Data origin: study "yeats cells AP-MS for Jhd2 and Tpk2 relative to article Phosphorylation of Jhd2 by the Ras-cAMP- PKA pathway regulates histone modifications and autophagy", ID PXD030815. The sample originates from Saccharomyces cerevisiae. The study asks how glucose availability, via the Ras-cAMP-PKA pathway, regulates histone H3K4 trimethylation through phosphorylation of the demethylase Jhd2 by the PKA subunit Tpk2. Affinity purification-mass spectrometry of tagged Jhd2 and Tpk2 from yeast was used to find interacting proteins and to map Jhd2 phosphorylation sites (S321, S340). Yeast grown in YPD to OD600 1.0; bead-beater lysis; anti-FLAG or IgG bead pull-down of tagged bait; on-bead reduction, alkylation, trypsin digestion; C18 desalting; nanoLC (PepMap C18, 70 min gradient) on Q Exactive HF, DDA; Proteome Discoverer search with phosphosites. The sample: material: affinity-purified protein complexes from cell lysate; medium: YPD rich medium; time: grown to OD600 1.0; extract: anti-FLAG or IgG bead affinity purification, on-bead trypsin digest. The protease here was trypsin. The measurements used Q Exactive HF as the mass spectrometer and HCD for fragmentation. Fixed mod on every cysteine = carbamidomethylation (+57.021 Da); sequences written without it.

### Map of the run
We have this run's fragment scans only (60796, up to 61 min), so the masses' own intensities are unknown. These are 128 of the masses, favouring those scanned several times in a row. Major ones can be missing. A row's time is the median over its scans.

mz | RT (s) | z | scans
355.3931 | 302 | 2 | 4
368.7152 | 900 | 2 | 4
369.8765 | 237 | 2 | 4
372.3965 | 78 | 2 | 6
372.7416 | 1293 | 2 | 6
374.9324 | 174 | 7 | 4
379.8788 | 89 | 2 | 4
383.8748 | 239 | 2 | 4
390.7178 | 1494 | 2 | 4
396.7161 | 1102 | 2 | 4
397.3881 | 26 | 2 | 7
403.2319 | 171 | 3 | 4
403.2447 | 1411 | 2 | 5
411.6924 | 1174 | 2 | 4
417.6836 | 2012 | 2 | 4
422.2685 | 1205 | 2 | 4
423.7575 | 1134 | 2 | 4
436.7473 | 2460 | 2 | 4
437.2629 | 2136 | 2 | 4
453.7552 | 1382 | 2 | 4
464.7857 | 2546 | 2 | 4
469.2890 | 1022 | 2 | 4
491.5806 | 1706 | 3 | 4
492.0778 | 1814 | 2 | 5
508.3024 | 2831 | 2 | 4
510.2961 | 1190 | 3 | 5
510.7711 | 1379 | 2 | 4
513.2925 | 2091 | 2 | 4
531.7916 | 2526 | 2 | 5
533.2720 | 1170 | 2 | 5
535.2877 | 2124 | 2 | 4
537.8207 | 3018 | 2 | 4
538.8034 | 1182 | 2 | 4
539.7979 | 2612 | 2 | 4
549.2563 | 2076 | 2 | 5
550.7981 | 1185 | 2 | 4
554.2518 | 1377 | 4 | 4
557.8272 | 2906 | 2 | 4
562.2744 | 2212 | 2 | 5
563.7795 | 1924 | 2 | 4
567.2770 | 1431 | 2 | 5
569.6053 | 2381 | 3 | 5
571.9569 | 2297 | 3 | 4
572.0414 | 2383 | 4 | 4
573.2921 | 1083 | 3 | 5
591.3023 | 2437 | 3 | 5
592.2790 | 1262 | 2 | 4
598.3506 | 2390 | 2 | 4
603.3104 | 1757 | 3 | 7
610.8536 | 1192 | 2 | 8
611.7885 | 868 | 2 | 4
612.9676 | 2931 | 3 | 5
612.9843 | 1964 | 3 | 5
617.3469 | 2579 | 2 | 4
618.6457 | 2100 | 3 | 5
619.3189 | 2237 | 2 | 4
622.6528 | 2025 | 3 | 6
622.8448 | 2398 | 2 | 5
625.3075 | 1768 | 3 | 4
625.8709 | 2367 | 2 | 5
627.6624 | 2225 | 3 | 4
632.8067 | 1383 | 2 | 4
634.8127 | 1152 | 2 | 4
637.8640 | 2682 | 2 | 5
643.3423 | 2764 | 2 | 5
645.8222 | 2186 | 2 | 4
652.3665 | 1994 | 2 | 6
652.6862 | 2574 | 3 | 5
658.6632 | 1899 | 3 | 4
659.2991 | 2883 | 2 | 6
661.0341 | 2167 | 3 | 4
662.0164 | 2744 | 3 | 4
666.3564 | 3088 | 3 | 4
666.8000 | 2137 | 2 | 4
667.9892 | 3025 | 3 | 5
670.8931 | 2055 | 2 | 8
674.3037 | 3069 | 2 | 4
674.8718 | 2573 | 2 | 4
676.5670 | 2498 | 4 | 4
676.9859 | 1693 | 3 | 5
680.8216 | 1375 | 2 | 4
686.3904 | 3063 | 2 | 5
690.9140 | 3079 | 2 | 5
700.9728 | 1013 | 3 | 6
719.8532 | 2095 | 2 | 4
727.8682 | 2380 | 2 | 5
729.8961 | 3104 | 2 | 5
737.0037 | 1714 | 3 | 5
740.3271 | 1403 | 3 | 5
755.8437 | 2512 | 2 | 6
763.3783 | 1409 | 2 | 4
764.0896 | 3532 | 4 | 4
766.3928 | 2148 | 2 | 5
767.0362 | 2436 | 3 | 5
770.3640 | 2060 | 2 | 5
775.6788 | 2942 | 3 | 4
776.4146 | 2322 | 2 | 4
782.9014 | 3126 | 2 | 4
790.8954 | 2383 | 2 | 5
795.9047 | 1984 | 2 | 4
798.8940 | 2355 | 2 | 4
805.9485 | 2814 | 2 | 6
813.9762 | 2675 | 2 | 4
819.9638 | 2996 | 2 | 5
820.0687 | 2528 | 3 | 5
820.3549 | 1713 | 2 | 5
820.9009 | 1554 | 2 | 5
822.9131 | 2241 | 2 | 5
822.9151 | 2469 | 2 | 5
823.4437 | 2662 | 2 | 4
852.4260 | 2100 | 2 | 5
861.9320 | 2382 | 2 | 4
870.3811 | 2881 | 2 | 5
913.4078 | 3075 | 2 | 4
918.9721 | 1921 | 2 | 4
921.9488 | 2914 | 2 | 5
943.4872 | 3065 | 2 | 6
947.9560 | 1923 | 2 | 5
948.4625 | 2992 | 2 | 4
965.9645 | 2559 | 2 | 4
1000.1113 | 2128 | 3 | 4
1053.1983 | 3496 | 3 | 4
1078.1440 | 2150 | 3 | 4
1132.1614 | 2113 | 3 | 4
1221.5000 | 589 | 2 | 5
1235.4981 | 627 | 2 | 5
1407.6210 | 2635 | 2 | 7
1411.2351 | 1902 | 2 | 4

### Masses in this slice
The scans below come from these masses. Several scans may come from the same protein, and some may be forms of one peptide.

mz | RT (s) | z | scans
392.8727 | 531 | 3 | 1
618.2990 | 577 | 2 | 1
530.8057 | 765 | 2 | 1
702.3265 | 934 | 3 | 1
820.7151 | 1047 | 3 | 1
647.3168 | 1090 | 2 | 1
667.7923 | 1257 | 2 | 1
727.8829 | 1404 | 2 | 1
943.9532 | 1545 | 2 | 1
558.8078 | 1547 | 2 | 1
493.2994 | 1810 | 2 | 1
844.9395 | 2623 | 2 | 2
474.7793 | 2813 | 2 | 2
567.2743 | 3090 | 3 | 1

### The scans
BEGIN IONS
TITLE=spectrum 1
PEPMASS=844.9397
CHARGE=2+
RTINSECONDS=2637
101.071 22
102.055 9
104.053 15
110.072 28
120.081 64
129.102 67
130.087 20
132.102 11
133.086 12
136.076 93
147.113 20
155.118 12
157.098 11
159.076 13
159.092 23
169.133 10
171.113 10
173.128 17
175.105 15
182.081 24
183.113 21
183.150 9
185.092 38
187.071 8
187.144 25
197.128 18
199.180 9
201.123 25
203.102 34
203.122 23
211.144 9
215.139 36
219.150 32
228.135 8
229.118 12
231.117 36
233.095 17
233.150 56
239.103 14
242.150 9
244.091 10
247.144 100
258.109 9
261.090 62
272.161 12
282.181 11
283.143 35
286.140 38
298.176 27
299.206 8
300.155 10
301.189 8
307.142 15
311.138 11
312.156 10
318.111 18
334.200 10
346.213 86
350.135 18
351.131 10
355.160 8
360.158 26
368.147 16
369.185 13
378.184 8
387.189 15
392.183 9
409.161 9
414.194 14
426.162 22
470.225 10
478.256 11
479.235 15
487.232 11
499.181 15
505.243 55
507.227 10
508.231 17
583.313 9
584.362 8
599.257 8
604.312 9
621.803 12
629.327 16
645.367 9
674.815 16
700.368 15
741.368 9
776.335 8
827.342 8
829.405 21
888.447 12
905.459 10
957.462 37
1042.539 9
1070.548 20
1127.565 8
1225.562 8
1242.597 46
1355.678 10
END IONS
Possible sequences:
1. KVASNEAEQLGDLTTL: 99%
Ions assigned: 233.150 is y2, 1242.597 is b12, 957.462 is b9, 215.139 is y2-18, 101.071 is imm Q, 829.405 is b8, 1070.548 is b10, 629.327 is b6, 479.235 is b9^2+, 700.368 is b7, 621.803 is b12^2+, 132.102 is y1, 282.181 is b3-17, 1355.678 is b13, 334.200 is y3, 1042.539 is y10-18, 211.144 is b2-17, 102.055 is imm E, 1225.562 is b12-17, 299.206 is b3, 1127.565 is b11

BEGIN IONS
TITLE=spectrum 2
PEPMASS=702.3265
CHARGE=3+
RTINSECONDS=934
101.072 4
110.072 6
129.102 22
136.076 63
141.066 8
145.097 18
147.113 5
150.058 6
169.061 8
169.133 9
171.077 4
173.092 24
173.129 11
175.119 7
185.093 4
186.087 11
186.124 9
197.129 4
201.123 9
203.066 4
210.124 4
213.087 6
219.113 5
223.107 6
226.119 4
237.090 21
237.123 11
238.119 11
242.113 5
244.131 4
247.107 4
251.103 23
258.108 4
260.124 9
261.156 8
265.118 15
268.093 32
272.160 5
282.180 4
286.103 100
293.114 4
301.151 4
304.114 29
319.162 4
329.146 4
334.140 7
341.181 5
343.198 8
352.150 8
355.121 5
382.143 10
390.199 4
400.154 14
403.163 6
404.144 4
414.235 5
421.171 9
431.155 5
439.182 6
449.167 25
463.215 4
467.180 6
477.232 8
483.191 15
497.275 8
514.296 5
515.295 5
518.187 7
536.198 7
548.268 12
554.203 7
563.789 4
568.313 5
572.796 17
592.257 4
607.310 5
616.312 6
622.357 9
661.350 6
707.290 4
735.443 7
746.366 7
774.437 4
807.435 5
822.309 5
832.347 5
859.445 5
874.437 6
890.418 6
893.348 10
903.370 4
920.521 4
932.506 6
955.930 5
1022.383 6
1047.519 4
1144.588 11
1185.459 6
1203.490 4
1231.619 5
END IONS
Possible sequences:
1. ANPDKPALIYEADDESDNK: 99%
Ions assigned: 136.076 is imm Y, 129.102 is y1-18, 186.087 is b2, 893.348 is y8, 261.156 is y2, 169.061 is b2-17, 223.107 is y4-18^2+, 1185.459 is y10, 1022.383 is y9, 147.113 is y1, 822.309 is y7, 807.435 is b8, 463.215 is y4, 592.257 is y5, 920.521 is b9, 707.290 is y6, 244.131 is y2-17

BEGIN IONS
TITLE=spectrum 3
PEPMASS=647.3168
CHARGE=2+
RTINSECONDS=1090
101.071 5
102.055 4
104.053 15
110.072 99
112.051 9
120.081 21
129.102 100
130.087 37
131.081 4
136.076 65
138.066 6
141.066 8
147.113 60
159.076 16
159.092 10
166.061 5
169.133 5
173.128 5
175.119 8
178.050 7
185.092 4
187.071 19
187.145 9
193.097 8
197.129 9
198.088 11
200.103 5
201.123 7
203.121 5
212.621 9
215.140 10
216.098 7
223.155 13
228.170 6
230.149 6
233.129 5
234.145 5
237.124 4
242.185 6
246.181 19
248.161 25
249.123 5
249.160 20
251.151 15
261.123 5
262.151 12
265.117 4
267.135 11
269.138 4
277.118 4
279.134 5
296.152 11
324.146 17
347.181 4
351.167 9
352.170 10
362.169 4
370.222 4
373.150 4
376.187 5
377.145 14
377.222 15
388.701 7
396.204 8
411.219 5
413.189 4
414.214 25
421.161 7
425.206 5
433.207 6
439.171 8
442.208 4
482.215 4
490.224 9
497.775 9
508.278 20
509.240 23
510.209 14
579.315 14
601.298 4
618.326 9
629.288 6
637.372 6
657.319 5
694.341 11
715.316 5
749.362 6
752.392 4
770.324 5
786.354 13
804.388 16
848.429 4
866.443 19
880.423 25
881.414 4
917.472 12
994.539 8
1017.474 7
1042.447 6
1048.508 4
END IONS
Possible sequences:
1. YLHWDAPYTK: 99%
Ions assigned: 129.102 is y1-18, 110.072 is imm H, 136.076 is imm Y, 147.113 is y1, 130.087 is y1-17, 414.214 is b3, 880.423 is y7, 248.161 is y2, 509.240 is y8^2+, 508.278 is y4, 249.160 is a2, 187.071 is internal DA, 324.146 is internal HW, 159.076 is internal DA-28, 251.151 is internal LH, 510.209 is internal HWDA, 579.315 is y5, 223.155 is internal LH-28, 786.354 is b6, 296.152 is internal HW-28, 694.341 is y6, 159.092 is imm W, 396.204 is b3-18, 439.171 is internal HWD, 1017.474 is y8, 433.207 is b7-18^2+, 230.149 is y2-18, 261.123 is internal PY, 411.219 is y3, 715.316 is b5, 233.129 is internal PY-28, 237.124 is internal YT-28, 362.169 is internal PYT, 265.117 is internal YT, 442.208 is b7^2+, 373.150 is internal WDA

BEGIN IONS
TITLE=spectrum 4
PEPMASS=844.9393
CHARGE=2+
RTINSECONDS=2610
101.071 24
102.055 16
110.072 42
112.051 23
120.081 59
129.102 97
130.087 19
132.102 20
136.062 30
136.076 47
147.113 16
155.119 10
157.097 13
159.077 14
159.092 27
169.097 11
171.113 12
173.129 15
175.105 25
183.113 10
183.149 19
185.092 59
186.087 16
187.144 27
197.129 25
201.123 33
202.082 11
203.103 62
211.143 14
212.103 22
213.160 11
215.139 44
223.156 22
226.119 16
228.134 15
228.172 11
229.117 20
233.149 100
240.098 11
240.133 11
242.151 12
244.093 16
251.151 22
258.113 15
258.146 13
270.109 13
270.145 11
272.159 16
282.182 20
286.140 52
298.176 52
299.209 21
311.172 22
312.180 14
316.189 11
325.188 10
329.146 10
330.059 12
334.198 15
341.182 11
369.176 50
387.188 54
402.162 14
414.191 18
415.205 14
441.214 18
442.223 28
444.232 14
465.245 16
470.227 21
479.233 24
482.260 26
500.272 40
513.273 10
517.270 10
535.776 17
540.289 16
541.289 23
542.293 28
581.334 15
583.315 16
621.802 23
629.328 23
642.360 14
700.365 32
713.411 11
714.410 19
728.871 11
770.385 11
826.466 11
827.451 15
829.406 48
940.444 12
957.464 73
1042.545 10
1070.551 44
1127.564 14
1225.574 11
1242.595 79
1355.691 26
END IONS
Same precursor as scan 1 and at about the same time. Shared peaks include that scan's b10, b11, b12, b12^2+, b13, y1, y2 and y3.
Possible sequences:
1. KVASNEAEQLGDLTTL: 99%
Ions assigned: 233.149 is y2, 1242.595 is b12, 957.464 is b9, 387.188 is internal GDLT, 286.140 is internal LGD, 829.406 is b8, 215.139 is y2-18, 1070.551 is b10, 700.365 is b7, 1355.691 is b13, 479.233 is b9^2+, 101.071 is imm Q, 621.802 is b12^2+, 629.328 is b6, 470.227 is b9-18^2+, 299.209 is b3, 132.102 is y1, 282.182 is b3-17, 714.410 is y7-18, 535.776 is b10^2+, 102.055 is imm E, 334.198 is y3, 1127.564 is b11, 402.162 is internal ASNE, 211.143 is b2-17, 415.205 is b8^2+, 258.146 is internal VAS, 940.444 is b9-17, 728.871 is b14^2+, 228.172 is b2, 1225.574 is b12-17, 316.189 is y3-18, 240.133 is internal VAS-18, 770.385 is b15-18^2+, 329.146 is internal AEQ, 1042.545 is y10-18

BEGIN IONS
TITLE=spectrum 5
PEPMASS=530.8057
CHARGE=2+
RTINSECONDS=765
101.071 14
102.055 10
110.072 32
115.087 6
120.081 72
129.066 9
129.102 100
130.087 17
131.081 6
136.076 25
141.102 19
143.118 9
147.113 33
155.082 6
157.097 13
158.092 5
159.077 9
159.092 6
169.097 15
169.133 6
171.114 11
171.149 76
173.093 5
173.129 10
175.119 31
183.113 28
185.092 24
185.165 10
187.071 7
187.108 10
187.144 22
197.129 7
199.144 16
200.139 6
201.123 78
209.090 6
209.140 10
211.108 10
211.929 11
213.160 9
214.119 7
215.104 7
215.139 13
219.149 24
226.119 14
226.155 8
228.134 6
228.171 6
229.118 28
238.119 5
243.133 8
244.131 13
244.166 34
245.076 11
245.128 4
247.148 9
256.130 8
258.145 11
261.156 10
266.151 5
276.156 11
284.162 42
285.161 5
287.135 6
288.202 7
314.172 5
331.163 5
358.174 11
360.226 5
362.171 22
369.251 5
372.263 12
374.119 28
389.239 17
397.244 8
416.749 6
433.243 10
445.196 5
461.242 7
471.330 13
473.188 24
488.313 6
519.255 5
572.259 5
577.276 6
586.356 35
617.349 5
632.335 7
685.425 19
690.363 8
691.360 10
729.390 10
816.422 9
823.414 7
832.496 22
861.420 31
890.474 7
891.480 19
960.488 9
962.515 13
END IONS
Possible sequences:
1. EVFVDVKPK: 99%
Ions assigned: 129.102 is y1-18, 201.123 is a2, 120.081 is imm F, 586.356 is y5, 244.166 is y2, 147.113 is y1, 229.118 is b2, 362.171 is internal FVD, 832.496 is y7, 685.425 is y6, 130.087 is y1-17, 471.330 is y4, 372.263 is y3, 358.174 is b3-18, 211.108 is b2-18, 102.055 is a1, 226.155 is y2-18, 461.242 is internal VFVD, 416.749 is y7^2+, 314.172 is internal VDV

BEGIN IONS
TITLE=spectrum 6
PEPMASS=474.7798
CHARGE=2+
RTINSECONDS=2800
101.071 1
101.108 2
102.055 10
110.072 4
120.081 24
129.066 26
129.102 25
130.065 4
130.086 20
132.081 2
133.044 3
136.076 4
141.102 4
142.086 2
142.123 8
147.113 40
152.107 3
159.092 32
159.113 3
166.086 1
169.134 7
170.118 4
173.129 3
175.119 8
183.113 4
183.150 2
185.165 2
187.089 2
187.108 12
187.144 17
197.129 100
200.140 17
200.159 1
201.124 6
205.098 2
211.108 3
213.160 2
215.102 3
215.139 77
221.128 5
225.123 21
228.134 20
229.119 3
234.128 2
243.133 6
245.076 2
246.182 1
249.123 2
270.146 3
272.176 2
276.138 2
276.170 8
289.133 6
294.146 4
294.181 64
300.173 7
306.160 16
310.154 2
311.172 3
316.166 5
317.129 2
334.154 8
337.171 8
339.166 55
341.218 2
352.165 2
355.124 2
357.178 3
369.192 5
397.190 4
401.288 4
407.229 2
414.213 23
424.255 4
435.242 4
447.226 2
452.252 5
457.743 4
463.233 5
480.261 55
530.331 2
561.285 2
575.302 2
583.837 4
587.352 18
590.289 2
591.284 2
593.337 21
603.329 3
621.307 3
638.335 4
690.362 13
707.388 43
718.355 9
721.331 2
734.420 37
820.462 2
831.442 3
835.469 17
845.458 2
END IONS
Possible sequences:
1. ITFGELLR: 99%
Ions assigned: 197.129 is b2-18, 215.139 is b2, 294.181 is y5^2+, 734.420 is y6, 120.081 is imm F, 587.352 is y5, 187.144 is a2, 835.469 is y7, 102.055 is imm E, 175.119 is y1, 401.288 is y3, 530.331 is y4, 447.226 is internal FGEL

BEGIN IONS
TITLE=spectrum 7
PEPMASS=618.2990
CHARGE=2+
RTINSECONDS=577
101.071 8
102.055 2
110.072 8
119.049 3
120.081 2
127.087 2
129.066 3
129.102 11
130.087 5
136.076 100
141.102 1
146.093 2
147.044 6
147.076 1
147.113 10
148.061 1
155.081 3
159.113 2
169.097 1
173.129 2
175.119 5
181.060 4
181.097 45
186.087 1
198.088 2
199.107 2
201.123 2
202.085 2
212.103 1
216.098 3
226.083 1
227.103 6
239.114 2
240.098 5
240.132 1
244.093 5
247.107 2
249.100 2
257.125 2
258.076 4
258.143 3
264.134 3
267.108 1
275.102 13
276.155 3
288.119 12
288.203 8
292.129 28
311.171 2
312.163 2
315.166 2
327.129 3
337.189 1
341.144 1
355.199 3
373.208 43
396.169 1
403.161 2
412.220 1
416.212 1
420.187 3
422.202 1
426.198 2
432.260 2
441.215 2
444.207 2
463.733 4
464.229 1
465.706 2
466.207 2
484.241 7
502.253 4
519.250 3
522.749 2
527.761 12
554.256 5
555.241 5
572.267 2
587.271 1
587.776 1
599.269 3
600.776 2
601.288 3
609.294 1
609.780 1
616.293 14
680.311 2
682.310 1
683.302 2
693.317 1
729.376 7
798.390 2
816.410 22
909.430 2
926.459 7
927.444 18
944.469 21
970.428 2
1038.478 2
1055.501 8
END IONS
Possible sequences:
1. YQQSINEPEK: 99%
Ions assigned: 136.076 is imm Y, 373.208 is y3, 292.129 is b2, 816.410 is y7, 944.469 is y8, 927.444 is y8-17, 616.293 is y5, 275.102 is b2-17, 527.761 is y9-18^2+, 129.102 is y1-18, 147.113 is y1, 1055.501 is y9-17, 101.071 is imm Q, 926.459 is y8-18, 729.376 is y6, 484.241 is y4-18, 227.103 is internal EP, 244.093 is internal NE, 130.087 is y1-17, 502.253 is y4, 463.733 is y8-18^2+, 355.199 is y3-18, 420.187 is b3, 599.269 is y5-17, 258.143 is y2-18, 276.155 is y2, 264.134 is a2, 216.098 is internal QS, 257.125 is internal QQ, 102.055 is imm E, 199.107 is internal EP-28, 403.161 is b3-17, 173.129 is internal SI-28, 444.207 is internal SINE, 201.123 is internal SI, 198.088 is internal QS-18, 315.166 is internal SIN, 341.144 is internal NEP, 226.083 is internal NE-18, 464.229 is y8-17^2+, 609.294 is precursor-18^2+, 609.780 is precursor-17^2+

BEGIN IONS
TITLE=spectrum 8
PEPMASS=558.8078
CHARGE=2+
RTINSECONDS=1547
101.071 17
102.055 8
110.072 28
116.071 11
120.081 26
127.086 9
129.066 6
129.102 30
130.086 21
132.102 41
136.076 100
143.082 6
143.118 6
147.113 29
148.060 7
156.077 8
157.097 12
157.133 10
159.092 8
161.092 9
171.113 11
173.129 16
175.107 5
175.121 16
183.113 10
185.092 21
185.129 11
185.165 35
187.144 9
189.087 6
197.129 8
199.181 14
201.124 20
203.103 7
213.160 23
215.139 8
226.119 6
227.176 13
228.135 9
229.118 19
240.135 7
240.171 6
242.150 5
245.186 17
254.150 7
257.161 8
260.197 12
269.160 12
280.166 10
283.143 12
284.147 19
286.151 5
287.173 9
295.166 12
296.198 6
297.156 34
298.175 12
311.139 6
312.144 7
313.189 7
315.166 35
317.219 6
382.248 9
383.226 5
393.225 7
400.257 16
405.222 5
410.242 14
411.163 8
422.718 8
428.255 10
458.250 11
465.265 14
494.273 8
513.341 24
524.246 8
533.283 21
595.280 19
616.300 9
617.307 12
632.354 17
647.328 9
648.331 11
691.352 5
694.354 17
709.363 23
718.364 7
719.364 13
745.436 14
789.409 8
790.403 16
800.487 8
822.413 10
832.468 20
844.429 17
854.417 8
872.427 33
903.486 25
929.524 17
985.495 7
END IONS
Possible sequences:
1. GVVHTTGGYLL: 90%
Ions assigned: 136.076 is imm Y, 132.102 is y1, 872.427 is b9, 129.102 is a2, 110.072 is imm H, 709.363 is b8, 844.429 is a9, 245.186 is y2, 227.176 is y2-18, 157.097 is b2, 854.417 is b9-18, 494.273 is b5, 393.225 is b4, 691.352 is b8-18

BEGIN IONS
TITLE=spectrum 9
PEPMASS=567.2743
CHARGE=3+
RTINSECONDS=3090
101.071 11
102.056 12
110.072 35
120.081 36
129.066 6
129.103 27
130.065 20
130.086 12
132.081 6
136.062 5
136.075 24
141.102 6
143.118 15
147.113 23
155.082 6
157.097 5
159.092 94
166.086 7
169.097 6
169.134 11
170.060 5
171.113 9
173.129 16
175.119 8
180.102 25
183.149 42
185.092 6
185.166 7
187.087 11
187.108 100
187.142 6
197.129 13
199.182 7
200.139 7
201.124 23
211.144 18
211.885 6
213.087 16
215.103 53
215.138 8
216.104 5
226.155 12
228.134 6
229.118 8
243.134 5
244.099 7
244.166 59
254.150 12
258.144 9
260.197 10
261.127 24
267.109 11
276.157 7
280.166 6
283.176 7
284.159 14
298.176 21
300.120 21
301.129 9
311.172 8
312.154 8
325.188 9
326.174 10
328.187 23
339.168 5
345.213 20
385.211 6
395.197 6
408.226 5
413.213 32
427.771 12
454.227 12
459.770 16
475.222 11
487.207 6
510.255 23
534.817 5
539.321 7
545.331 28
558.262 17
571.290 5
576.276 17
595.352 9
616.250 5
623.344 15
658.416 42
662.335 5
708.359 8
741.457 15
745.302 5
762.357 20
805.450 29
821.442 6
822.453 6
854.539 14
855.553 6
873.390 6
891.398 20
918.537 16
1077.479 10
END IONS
Possible sequences:
1. PISPDLWEWYHEK: 99%
Ions assigned: 159.092 is imm W, 183.149 is a2, 110.072 is imm H, 413.213 is y3, 129.103 is y1-18, 136.075 is imm Y, 147.113 is y1, 510.255 is b5, 300.120 is internal SPD, 298.176 is b3, 762.357 is y5, 891.398 is y6, 211.144 is b2, 558.262 is y4-18, 576.276 is y4, 623.344 is b6, 102.056 is imm E, 130.086 is y1-17, 326.174 is internal PDL, 1077.479 is y7, 258.144 is y2-18, 276.157 is y2, 487.207 is internal WYH, 280.166 is b3-18, 873.390 is y6-18, 616.250 is internal EWYH

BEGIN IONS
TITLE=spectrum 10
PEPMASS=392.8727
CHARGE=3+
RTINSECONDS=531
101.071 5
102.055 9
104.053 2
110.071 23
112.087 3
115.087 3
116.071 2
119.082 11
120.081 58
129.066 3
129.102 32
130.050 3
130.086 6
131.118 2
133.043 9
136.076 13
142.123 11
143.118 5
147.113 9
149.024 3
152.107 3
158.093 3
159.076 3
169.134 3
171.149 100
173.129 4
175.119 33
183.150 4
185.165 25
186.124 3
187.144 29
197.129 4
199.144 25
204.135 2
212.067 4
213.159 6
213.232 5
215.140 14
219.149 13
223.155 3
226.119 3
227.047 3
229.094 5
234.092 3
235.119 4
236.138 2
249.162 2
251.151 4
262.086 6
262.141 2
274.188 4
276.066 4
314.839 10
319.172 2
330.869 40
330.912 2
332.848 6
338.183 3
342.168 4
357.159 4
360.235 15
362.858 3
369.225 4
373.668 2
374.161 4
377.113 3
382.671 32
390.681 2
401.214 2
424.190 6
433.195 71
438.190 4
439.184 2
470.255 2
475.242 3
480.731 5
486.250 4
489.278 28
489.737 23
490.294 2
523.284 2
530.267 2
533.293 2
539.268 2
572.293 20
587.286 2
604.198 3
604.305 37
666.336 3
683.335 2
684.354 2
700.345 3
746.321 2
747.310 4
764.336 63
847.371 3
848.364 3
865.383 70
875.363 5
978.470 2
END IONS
Possible sequences:
1. VVITCDEGKR: 99%
Ions assigned: 171.149 is a2, 433.195 is y7^2+, 865.383 is y7, 764.336 is y6, 604.305 is y5, 175.119 is y1, 382.671 is y6^2+, 187.144 is internal IT-28, 489.278 is y4, 185.165 is internal VI-28, 199.144 is b2, 489.737 is y8^2+, 360.235 is y3, 215.140 is internal IT, 102.055 is imm E, 133.043 is imm C(cam), 213.159 is internal VI, 262.086 is internal TC, 424.190 is y7-18^2+, 480.731 is y8-18^2+, 374.161 is y6-17^2+, 276.066 is internal CD, 197.129 is internal IT-18, 747.310 is y6-17, 112.087 is imm R-17, 158.093 is y1-17, 847.371 is y7-18, 377.113 is internal TCD, 848.364 is y7-17, 186.124 is internal GK, 234.092 is internal TC-28, 539.268 is y9^2+, 978.470 is y8, 373.668 is y6-18^2+, 746.321 is y6-18, 236.138 is y4-18^2+, 530.267 is y9-18^2+

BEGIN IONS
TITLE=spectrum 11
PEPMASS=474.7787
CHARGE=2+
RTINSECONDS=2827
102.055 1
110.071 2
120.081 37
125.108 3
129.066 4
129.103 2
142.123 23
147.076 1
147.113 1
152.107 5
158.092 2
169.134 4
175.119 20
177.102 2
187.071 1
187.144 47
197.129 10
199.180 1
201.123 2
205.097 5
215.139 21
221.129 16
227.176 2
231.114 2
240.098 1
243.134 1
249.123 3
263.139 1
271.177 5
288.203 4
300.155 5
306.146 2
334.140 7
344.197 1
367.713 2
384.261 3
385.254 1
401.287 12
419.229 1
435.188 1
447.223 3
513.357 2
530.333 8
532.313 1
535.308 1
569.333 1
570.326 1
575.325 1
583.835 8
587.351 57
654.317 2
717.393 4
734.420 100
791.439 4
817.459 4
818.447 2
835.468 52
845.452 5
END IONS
Same precursor as scan 6 and at about the same time. Shared peaks include that scan's b2, y1, y3, y4, y5, y6 and y7.
Possible sequences:
1. ITFGELLR: 99%
Ions assigned: 734.420 is y6, 587.351 is y5, 835.468 is y7, 187.144 is a2, 120.081 is imm F, 215.139 is b2, 175.119 is y1, 221.129 is internal TF-28, 401.287 is y3, 197.129 is b2-18, 530.333 is y4, 334.140 is internal FGE, 271.177 is y2-17, 205.097 is internal FG, 300.155 is internal GEL, 717.393 is y6-17, 288.203 is y2, 817.459 is y7-18, 447.223 is internal FGEL, 249.123 is internal TF, 384.261 is y3-17, 177.102 is internal FG-28, 158.092 is y1-17, 231.114 is internal TF-18, 367.713 is y6^2+, 227.176 is internal LL, 818.447 is y7-17, 306.146 is internal TFG, 344.197 is b3-18, 570.326 is y5-17, 419.229 is b4, 102.055 is imm E, 435.188 is internal TFGE, 199.180 is internal LL-28, 187.071 is internal GE, 243.134 is internal EL

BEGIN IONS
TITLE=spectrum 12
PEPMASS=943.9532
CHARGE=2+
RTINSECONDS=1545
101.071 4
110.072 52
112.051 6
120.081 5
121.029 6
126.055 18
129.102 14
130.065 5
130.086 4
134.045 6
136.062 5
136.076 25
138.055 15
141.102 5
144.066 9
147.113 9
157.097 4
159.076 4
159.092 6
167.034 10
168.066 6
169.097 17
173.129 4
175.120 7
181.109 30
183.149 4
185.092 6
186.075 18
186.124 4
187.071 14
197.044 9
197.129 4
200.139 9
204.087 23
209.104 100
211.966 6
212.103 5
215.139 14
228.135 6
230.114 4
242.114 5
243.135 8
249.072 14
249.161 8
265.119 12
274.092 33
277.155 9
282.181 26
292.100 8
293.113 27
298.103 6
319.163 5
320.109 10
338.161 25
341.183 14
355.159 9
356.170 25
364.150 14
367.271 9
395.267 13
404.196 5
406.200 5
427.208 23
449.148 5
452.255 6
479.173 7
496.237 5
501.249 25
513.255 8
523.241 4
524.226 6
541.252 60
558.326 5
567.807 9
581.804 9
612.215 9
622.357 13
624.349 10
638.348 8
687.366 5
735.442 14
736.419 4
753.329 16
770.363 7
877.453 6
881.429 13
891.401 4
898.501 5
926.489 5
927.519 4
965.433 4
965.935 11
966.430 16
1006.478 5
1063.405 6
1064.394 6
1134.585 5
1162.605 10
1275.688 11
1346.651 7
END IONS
Possible sequences:
1. HAFANPDKPALIYEADD: 99%
Ions assigned: 209.104 is b2, 541.252 is b5, 110.072 is imm H, 181.109 is a2, 293.113 is internal YE, 282.181 is internal PAL, 356.170 is b3, 338.161 is b3-18, 136.076 is imm Y, 427.208 is b4, 169.097 is internal PA, 753.329 is b7, 249.072 is y2, 341.183 is internal PDK, 187.071 is internal AD, 364.150 is internal YEA, 395.267 is internal PALI, 881.429 is b8, 622.357 is internal PDKPAL, 265.119 is internal YE-28, 1275.688 is b12, 320.109 is y3, 1162.605 is b11, 277.155 is internal IY, 612.215 is y5, 581.804 is b11^2+, 249.161 is internal IY-28, 638.348 is b12^2+, 513.255 is a5, 1346.651 is y12, 524.226 is b5-17, 134.045 is y1, 404.196 is internal AFAN, 1006.478 is y9, 406.200 is internal IYE, 449.148 is y4, 120.081 is imm F, 141.102 is internal PA-28, 558.326 is internal PALIY, 212.103 is internal NP, 159.076 is internal AD-28, 523.241 is b5-18

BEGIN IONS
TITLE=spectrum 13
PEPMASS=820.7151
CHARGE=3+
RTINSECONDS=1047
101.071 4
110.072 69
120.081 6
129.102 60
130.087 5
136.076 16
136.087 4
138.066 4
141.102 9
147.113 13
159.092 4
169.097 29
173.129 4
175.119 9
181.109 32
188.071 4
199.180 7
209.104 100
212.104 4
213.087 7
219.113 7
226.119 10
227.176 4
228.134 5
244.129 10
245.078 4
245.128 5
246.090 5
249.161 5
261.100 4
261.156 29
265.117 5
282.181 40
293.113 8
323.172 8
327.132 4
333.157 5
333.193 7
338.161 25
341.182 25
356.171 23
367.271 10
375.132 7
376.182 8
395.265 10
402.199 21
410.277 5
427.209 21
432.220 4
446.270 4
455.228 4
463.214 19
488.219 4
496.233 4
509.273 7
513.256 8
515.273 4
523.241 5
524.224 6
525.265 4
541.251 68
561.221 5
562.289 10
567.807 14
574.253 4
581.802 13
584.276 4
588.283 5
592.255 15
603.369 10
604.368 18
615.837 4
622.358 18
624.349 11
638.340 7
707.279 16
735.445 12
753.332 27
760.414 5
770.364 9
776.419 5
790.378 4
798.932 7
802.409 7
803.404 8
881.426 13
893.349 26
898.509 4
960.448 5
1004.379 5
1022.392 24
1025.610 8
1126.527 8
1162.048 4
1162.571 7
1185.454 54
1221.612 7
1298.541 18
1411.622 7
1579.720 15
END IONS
Compared with scan 2, the neutral mass is about 355.17 Da heavier. Shared peaks include scan 2's y1, y2, y4, y5, y6, y8, y9 and y10. Shifted by that mass: that scan's b2 to 541.251 (b5 here).
Possible sequences:
1. HAFANPDKPALIYEADDESDNK: 99%
Ions assigned: 209.104 is b2, 110.072 is imm H, 541.251 is b5, 129.102 is y1-18, 1185.454 is y10, 282.181 is internal PAL, 181.109 is a2, 261.156 is y2, 169.097 is internal PA, 753.332 is b7, 893.349 is y8, 338.161 is b3-18, 341.182 is internal PDK, 1022.392 is y9, 356.171 is b3, 427.209 is b4, 463.214 is y4, 622.358 is internal PDKPAL, 1298.541 is y11, 707.279 is y6, 136.076 is imm Y, 592.255 is y5, 1579.720 is y14, 881.426 is b8, 147.113 is y1, 581.802 is b11^2+, 244.129 is y2-17, 395.265 is internal PALI, 141.102 is internal PA-28, 293.113 is internal YE, 1126.527 is y20^2+, 376.182 is y3, 513.256 is a5, 1411.622 is y12, 509.273 is internal PDKPA, 213.087 is internal PD, 638.340 is b12^2+, 219.113 is internal AF, 199.180 is internal LI-28, 120.081 is imm F, 524.224 is b5-17, 1004.379 is y9-18, 960.448 is y17^2+, 130.087 is y1-17, 410.277 is internal KPAL, 333.157 is internal FAN, 265.117 is internal YE-28, 523.241 is b5-18, 525.265 is b10^2+, 212.104 is internal NP, 327.132 is internal NPD, 245.078 is internal DE, 455.228 is internal NPDK, 227.176 is internal LI, 1162.048 is y21^2+

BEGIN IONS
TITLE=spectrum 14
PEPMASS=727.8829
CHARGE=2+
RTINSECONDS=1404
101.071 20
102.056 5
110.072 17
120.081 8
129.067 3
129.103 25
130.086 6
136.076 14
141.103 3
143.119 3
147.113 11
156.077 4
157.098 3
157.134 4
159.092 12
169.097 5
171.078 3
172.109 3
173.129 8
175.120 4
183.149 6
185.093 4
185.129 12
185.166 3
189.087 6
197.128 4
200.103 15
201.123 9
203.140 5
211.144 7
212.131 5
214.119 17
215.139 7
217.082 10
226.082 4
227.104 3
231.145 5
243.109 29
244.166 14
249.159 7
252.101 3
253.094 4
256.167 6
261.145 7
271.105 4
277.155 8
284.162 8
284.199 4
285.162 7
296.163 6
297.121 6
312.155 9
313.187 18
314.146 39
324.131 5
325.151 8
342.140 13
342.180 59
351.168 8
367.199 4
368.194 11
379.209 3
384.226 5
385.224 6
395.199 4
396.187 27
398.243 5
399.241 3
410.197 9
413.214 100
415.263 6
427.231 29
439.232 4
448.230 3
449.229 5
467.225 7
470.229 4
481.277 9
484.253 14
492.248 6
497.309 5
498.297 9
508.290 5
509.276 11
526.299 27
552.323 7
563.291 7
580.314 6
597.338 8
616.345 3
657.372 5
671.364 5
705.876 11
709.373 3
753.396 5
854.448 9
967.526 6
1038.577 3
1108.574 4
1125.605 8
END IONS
Possible sequences:
1. DTISAITHQLNNK: 90%
Ions assigned: 129.103 is y1-18, 101.071 is imm Q, 110.072 is imm H, 484.253 is b9^2+, 147.113 is y1, 217.082 is b2, 312.155 is b3-18, 854.448 is y7, 1125.605 is y10, 967.526 is y8, 189.087 is a2, 130.086 is y1-17, 753.396 is y6, 1108.574 is y10-17, 470.229 is b5-18, 616.345 is y5, 1038.577 is y9

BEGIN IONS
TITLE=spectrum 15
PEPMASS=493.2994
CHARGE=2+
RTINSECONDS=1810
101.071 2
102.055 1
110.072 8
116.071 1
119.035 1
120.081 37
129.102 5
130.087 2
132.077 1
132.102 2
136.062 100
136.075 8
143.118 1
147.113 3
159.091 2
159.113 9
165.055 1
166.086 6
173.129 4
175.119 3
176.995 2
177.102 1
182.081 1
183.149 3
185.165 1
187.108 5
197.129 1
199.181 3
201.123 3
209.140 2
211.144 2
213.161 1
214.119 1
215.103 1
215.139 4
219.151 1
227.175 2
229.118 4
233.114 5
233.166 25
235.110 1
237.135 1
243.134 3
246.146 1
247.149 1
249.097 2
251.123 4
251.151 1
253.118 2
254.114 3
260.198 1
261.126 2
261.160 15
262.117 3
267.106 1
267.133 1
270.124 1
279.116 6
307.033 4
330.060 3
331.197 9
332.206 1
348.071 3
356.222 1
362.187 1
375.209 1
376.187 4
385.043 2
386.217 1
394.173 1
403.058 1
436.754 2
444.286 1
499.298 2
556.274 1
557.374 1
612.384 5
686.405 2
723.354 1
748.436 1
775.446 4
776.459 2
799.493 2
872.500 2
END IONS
Possible sequences:
1. LPYLLNPR: 90%
Ions assigned: 136.075 is imm Y, 612.384 is y5, 775.446 is y6, 183.149 is a2, 175.119 is y1, 499.298 is y4, 436.754 is y7^2+, 211.144 is b2, 872.500 is y7, 386.217 is y3

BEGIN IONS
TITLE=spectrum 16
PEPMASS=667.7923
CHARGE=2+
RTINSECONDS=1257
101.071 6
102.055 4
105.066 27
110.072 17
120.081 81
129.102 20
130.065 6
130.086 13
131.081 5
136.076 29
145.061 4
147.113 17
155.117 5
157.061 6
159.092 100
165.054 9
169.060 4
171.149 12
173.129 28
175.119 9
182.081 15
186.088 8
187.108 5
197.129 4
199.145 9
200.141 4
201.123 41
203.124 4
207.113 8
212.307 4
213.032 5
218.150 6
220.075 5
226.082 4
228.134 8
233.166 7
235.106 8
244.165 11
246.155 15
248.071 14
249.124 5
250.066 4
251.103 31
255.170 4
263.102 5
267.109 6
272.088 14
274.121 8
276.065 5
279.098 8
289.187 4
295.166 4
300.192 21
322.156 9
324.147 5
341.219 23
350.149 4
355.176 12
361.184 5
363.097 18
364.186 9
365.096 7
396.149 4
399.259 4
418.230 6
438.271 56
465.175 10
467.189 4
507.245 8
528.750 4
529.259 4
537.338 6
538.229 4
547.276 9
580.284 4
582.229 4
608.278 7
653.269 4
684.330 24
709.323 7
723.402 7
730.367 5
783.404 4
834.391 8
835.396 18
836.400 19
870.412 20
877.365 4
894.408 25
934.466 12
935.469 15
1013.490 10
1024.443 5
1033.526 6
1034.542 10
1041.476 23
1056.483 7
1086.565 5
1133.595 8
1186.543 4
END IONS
Possible sequences:
1. DYWWHEEAAK: 99%
Ions assigned: 159.092 is imm W, 201.123 is y2-17, 251.103 is a2, 136.076 is imm Y, 684.330 is y6, 870.412 is y7, 129.102 is y1-18, 147.113 is y1, 110.072 is imm H, 130.086 is y1-17, 465.175 is b3, 547.276 is y5, 279.098 is b2, 1056.483 is y8, 418.230 is y4, 218.150 is y2, 289.187 is y3, 396.149 is internal HEE, 528.750 is y8^2+, 529.259 is y5-18, 582.229 is internal WHEE, 102.055 is imm E, 200.141 is y2-18, 467.189 is internal HEEA

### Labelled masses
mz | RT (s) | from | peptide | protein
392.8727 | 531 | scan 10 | VVITCDEGKR | ACS2
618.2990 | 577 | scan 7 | YQQSINEPEK | ACS2
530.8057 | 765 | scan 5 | EVFVDVKPK | RPC25
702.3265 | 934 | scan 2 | ANPDKPALIYEADDESDNK | ACS2
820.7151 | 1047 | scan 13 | HAFANPDKPALIYEADDESDNK | ACS2
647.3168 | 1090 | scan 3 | YLHWDAPYTK | ACS2
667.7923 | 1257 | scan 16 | DYWWHEEAAK | ACS2
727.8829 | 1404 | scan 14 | DTISAITHQLNNK | RPC25
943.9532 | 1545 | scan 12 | HAFANPDKPALIYEADD | ACS2
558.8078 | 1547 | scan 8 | GVVHTTGGYLL | ACS2
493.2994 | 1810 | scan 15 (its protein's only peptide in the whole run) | LPYLLNPR | CTO1 (rests on one peptide)
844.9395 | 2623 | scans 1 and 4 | KVASNEAEQLGDLTTL | ACS2
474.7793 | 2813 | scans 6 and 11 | ITFGELLR | ACS2
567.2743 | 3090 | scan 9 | PISPDLWEWYHEK | ACS2

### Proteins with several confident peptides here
- Scans 1, 2, 3, 4, 6, 7, 8, 9, 10, 11, 12, 13 and 16: 11 peptides of Acetyl-coenzyme A synthetase 2 (ACS2, P52910). These scans cover residues 44-53, 62-71, 100-121, 123-130, 197-206, 248-257, 287-297, 403-415 and 645-660 of its 683 residues.
- Scans 5 and 14: 2 peptides of DNA-directed RNA polymerase III subunit RPC8 (RPC25, P35718). These scans cover residues 21-33 and 153-161 of its 212 residues.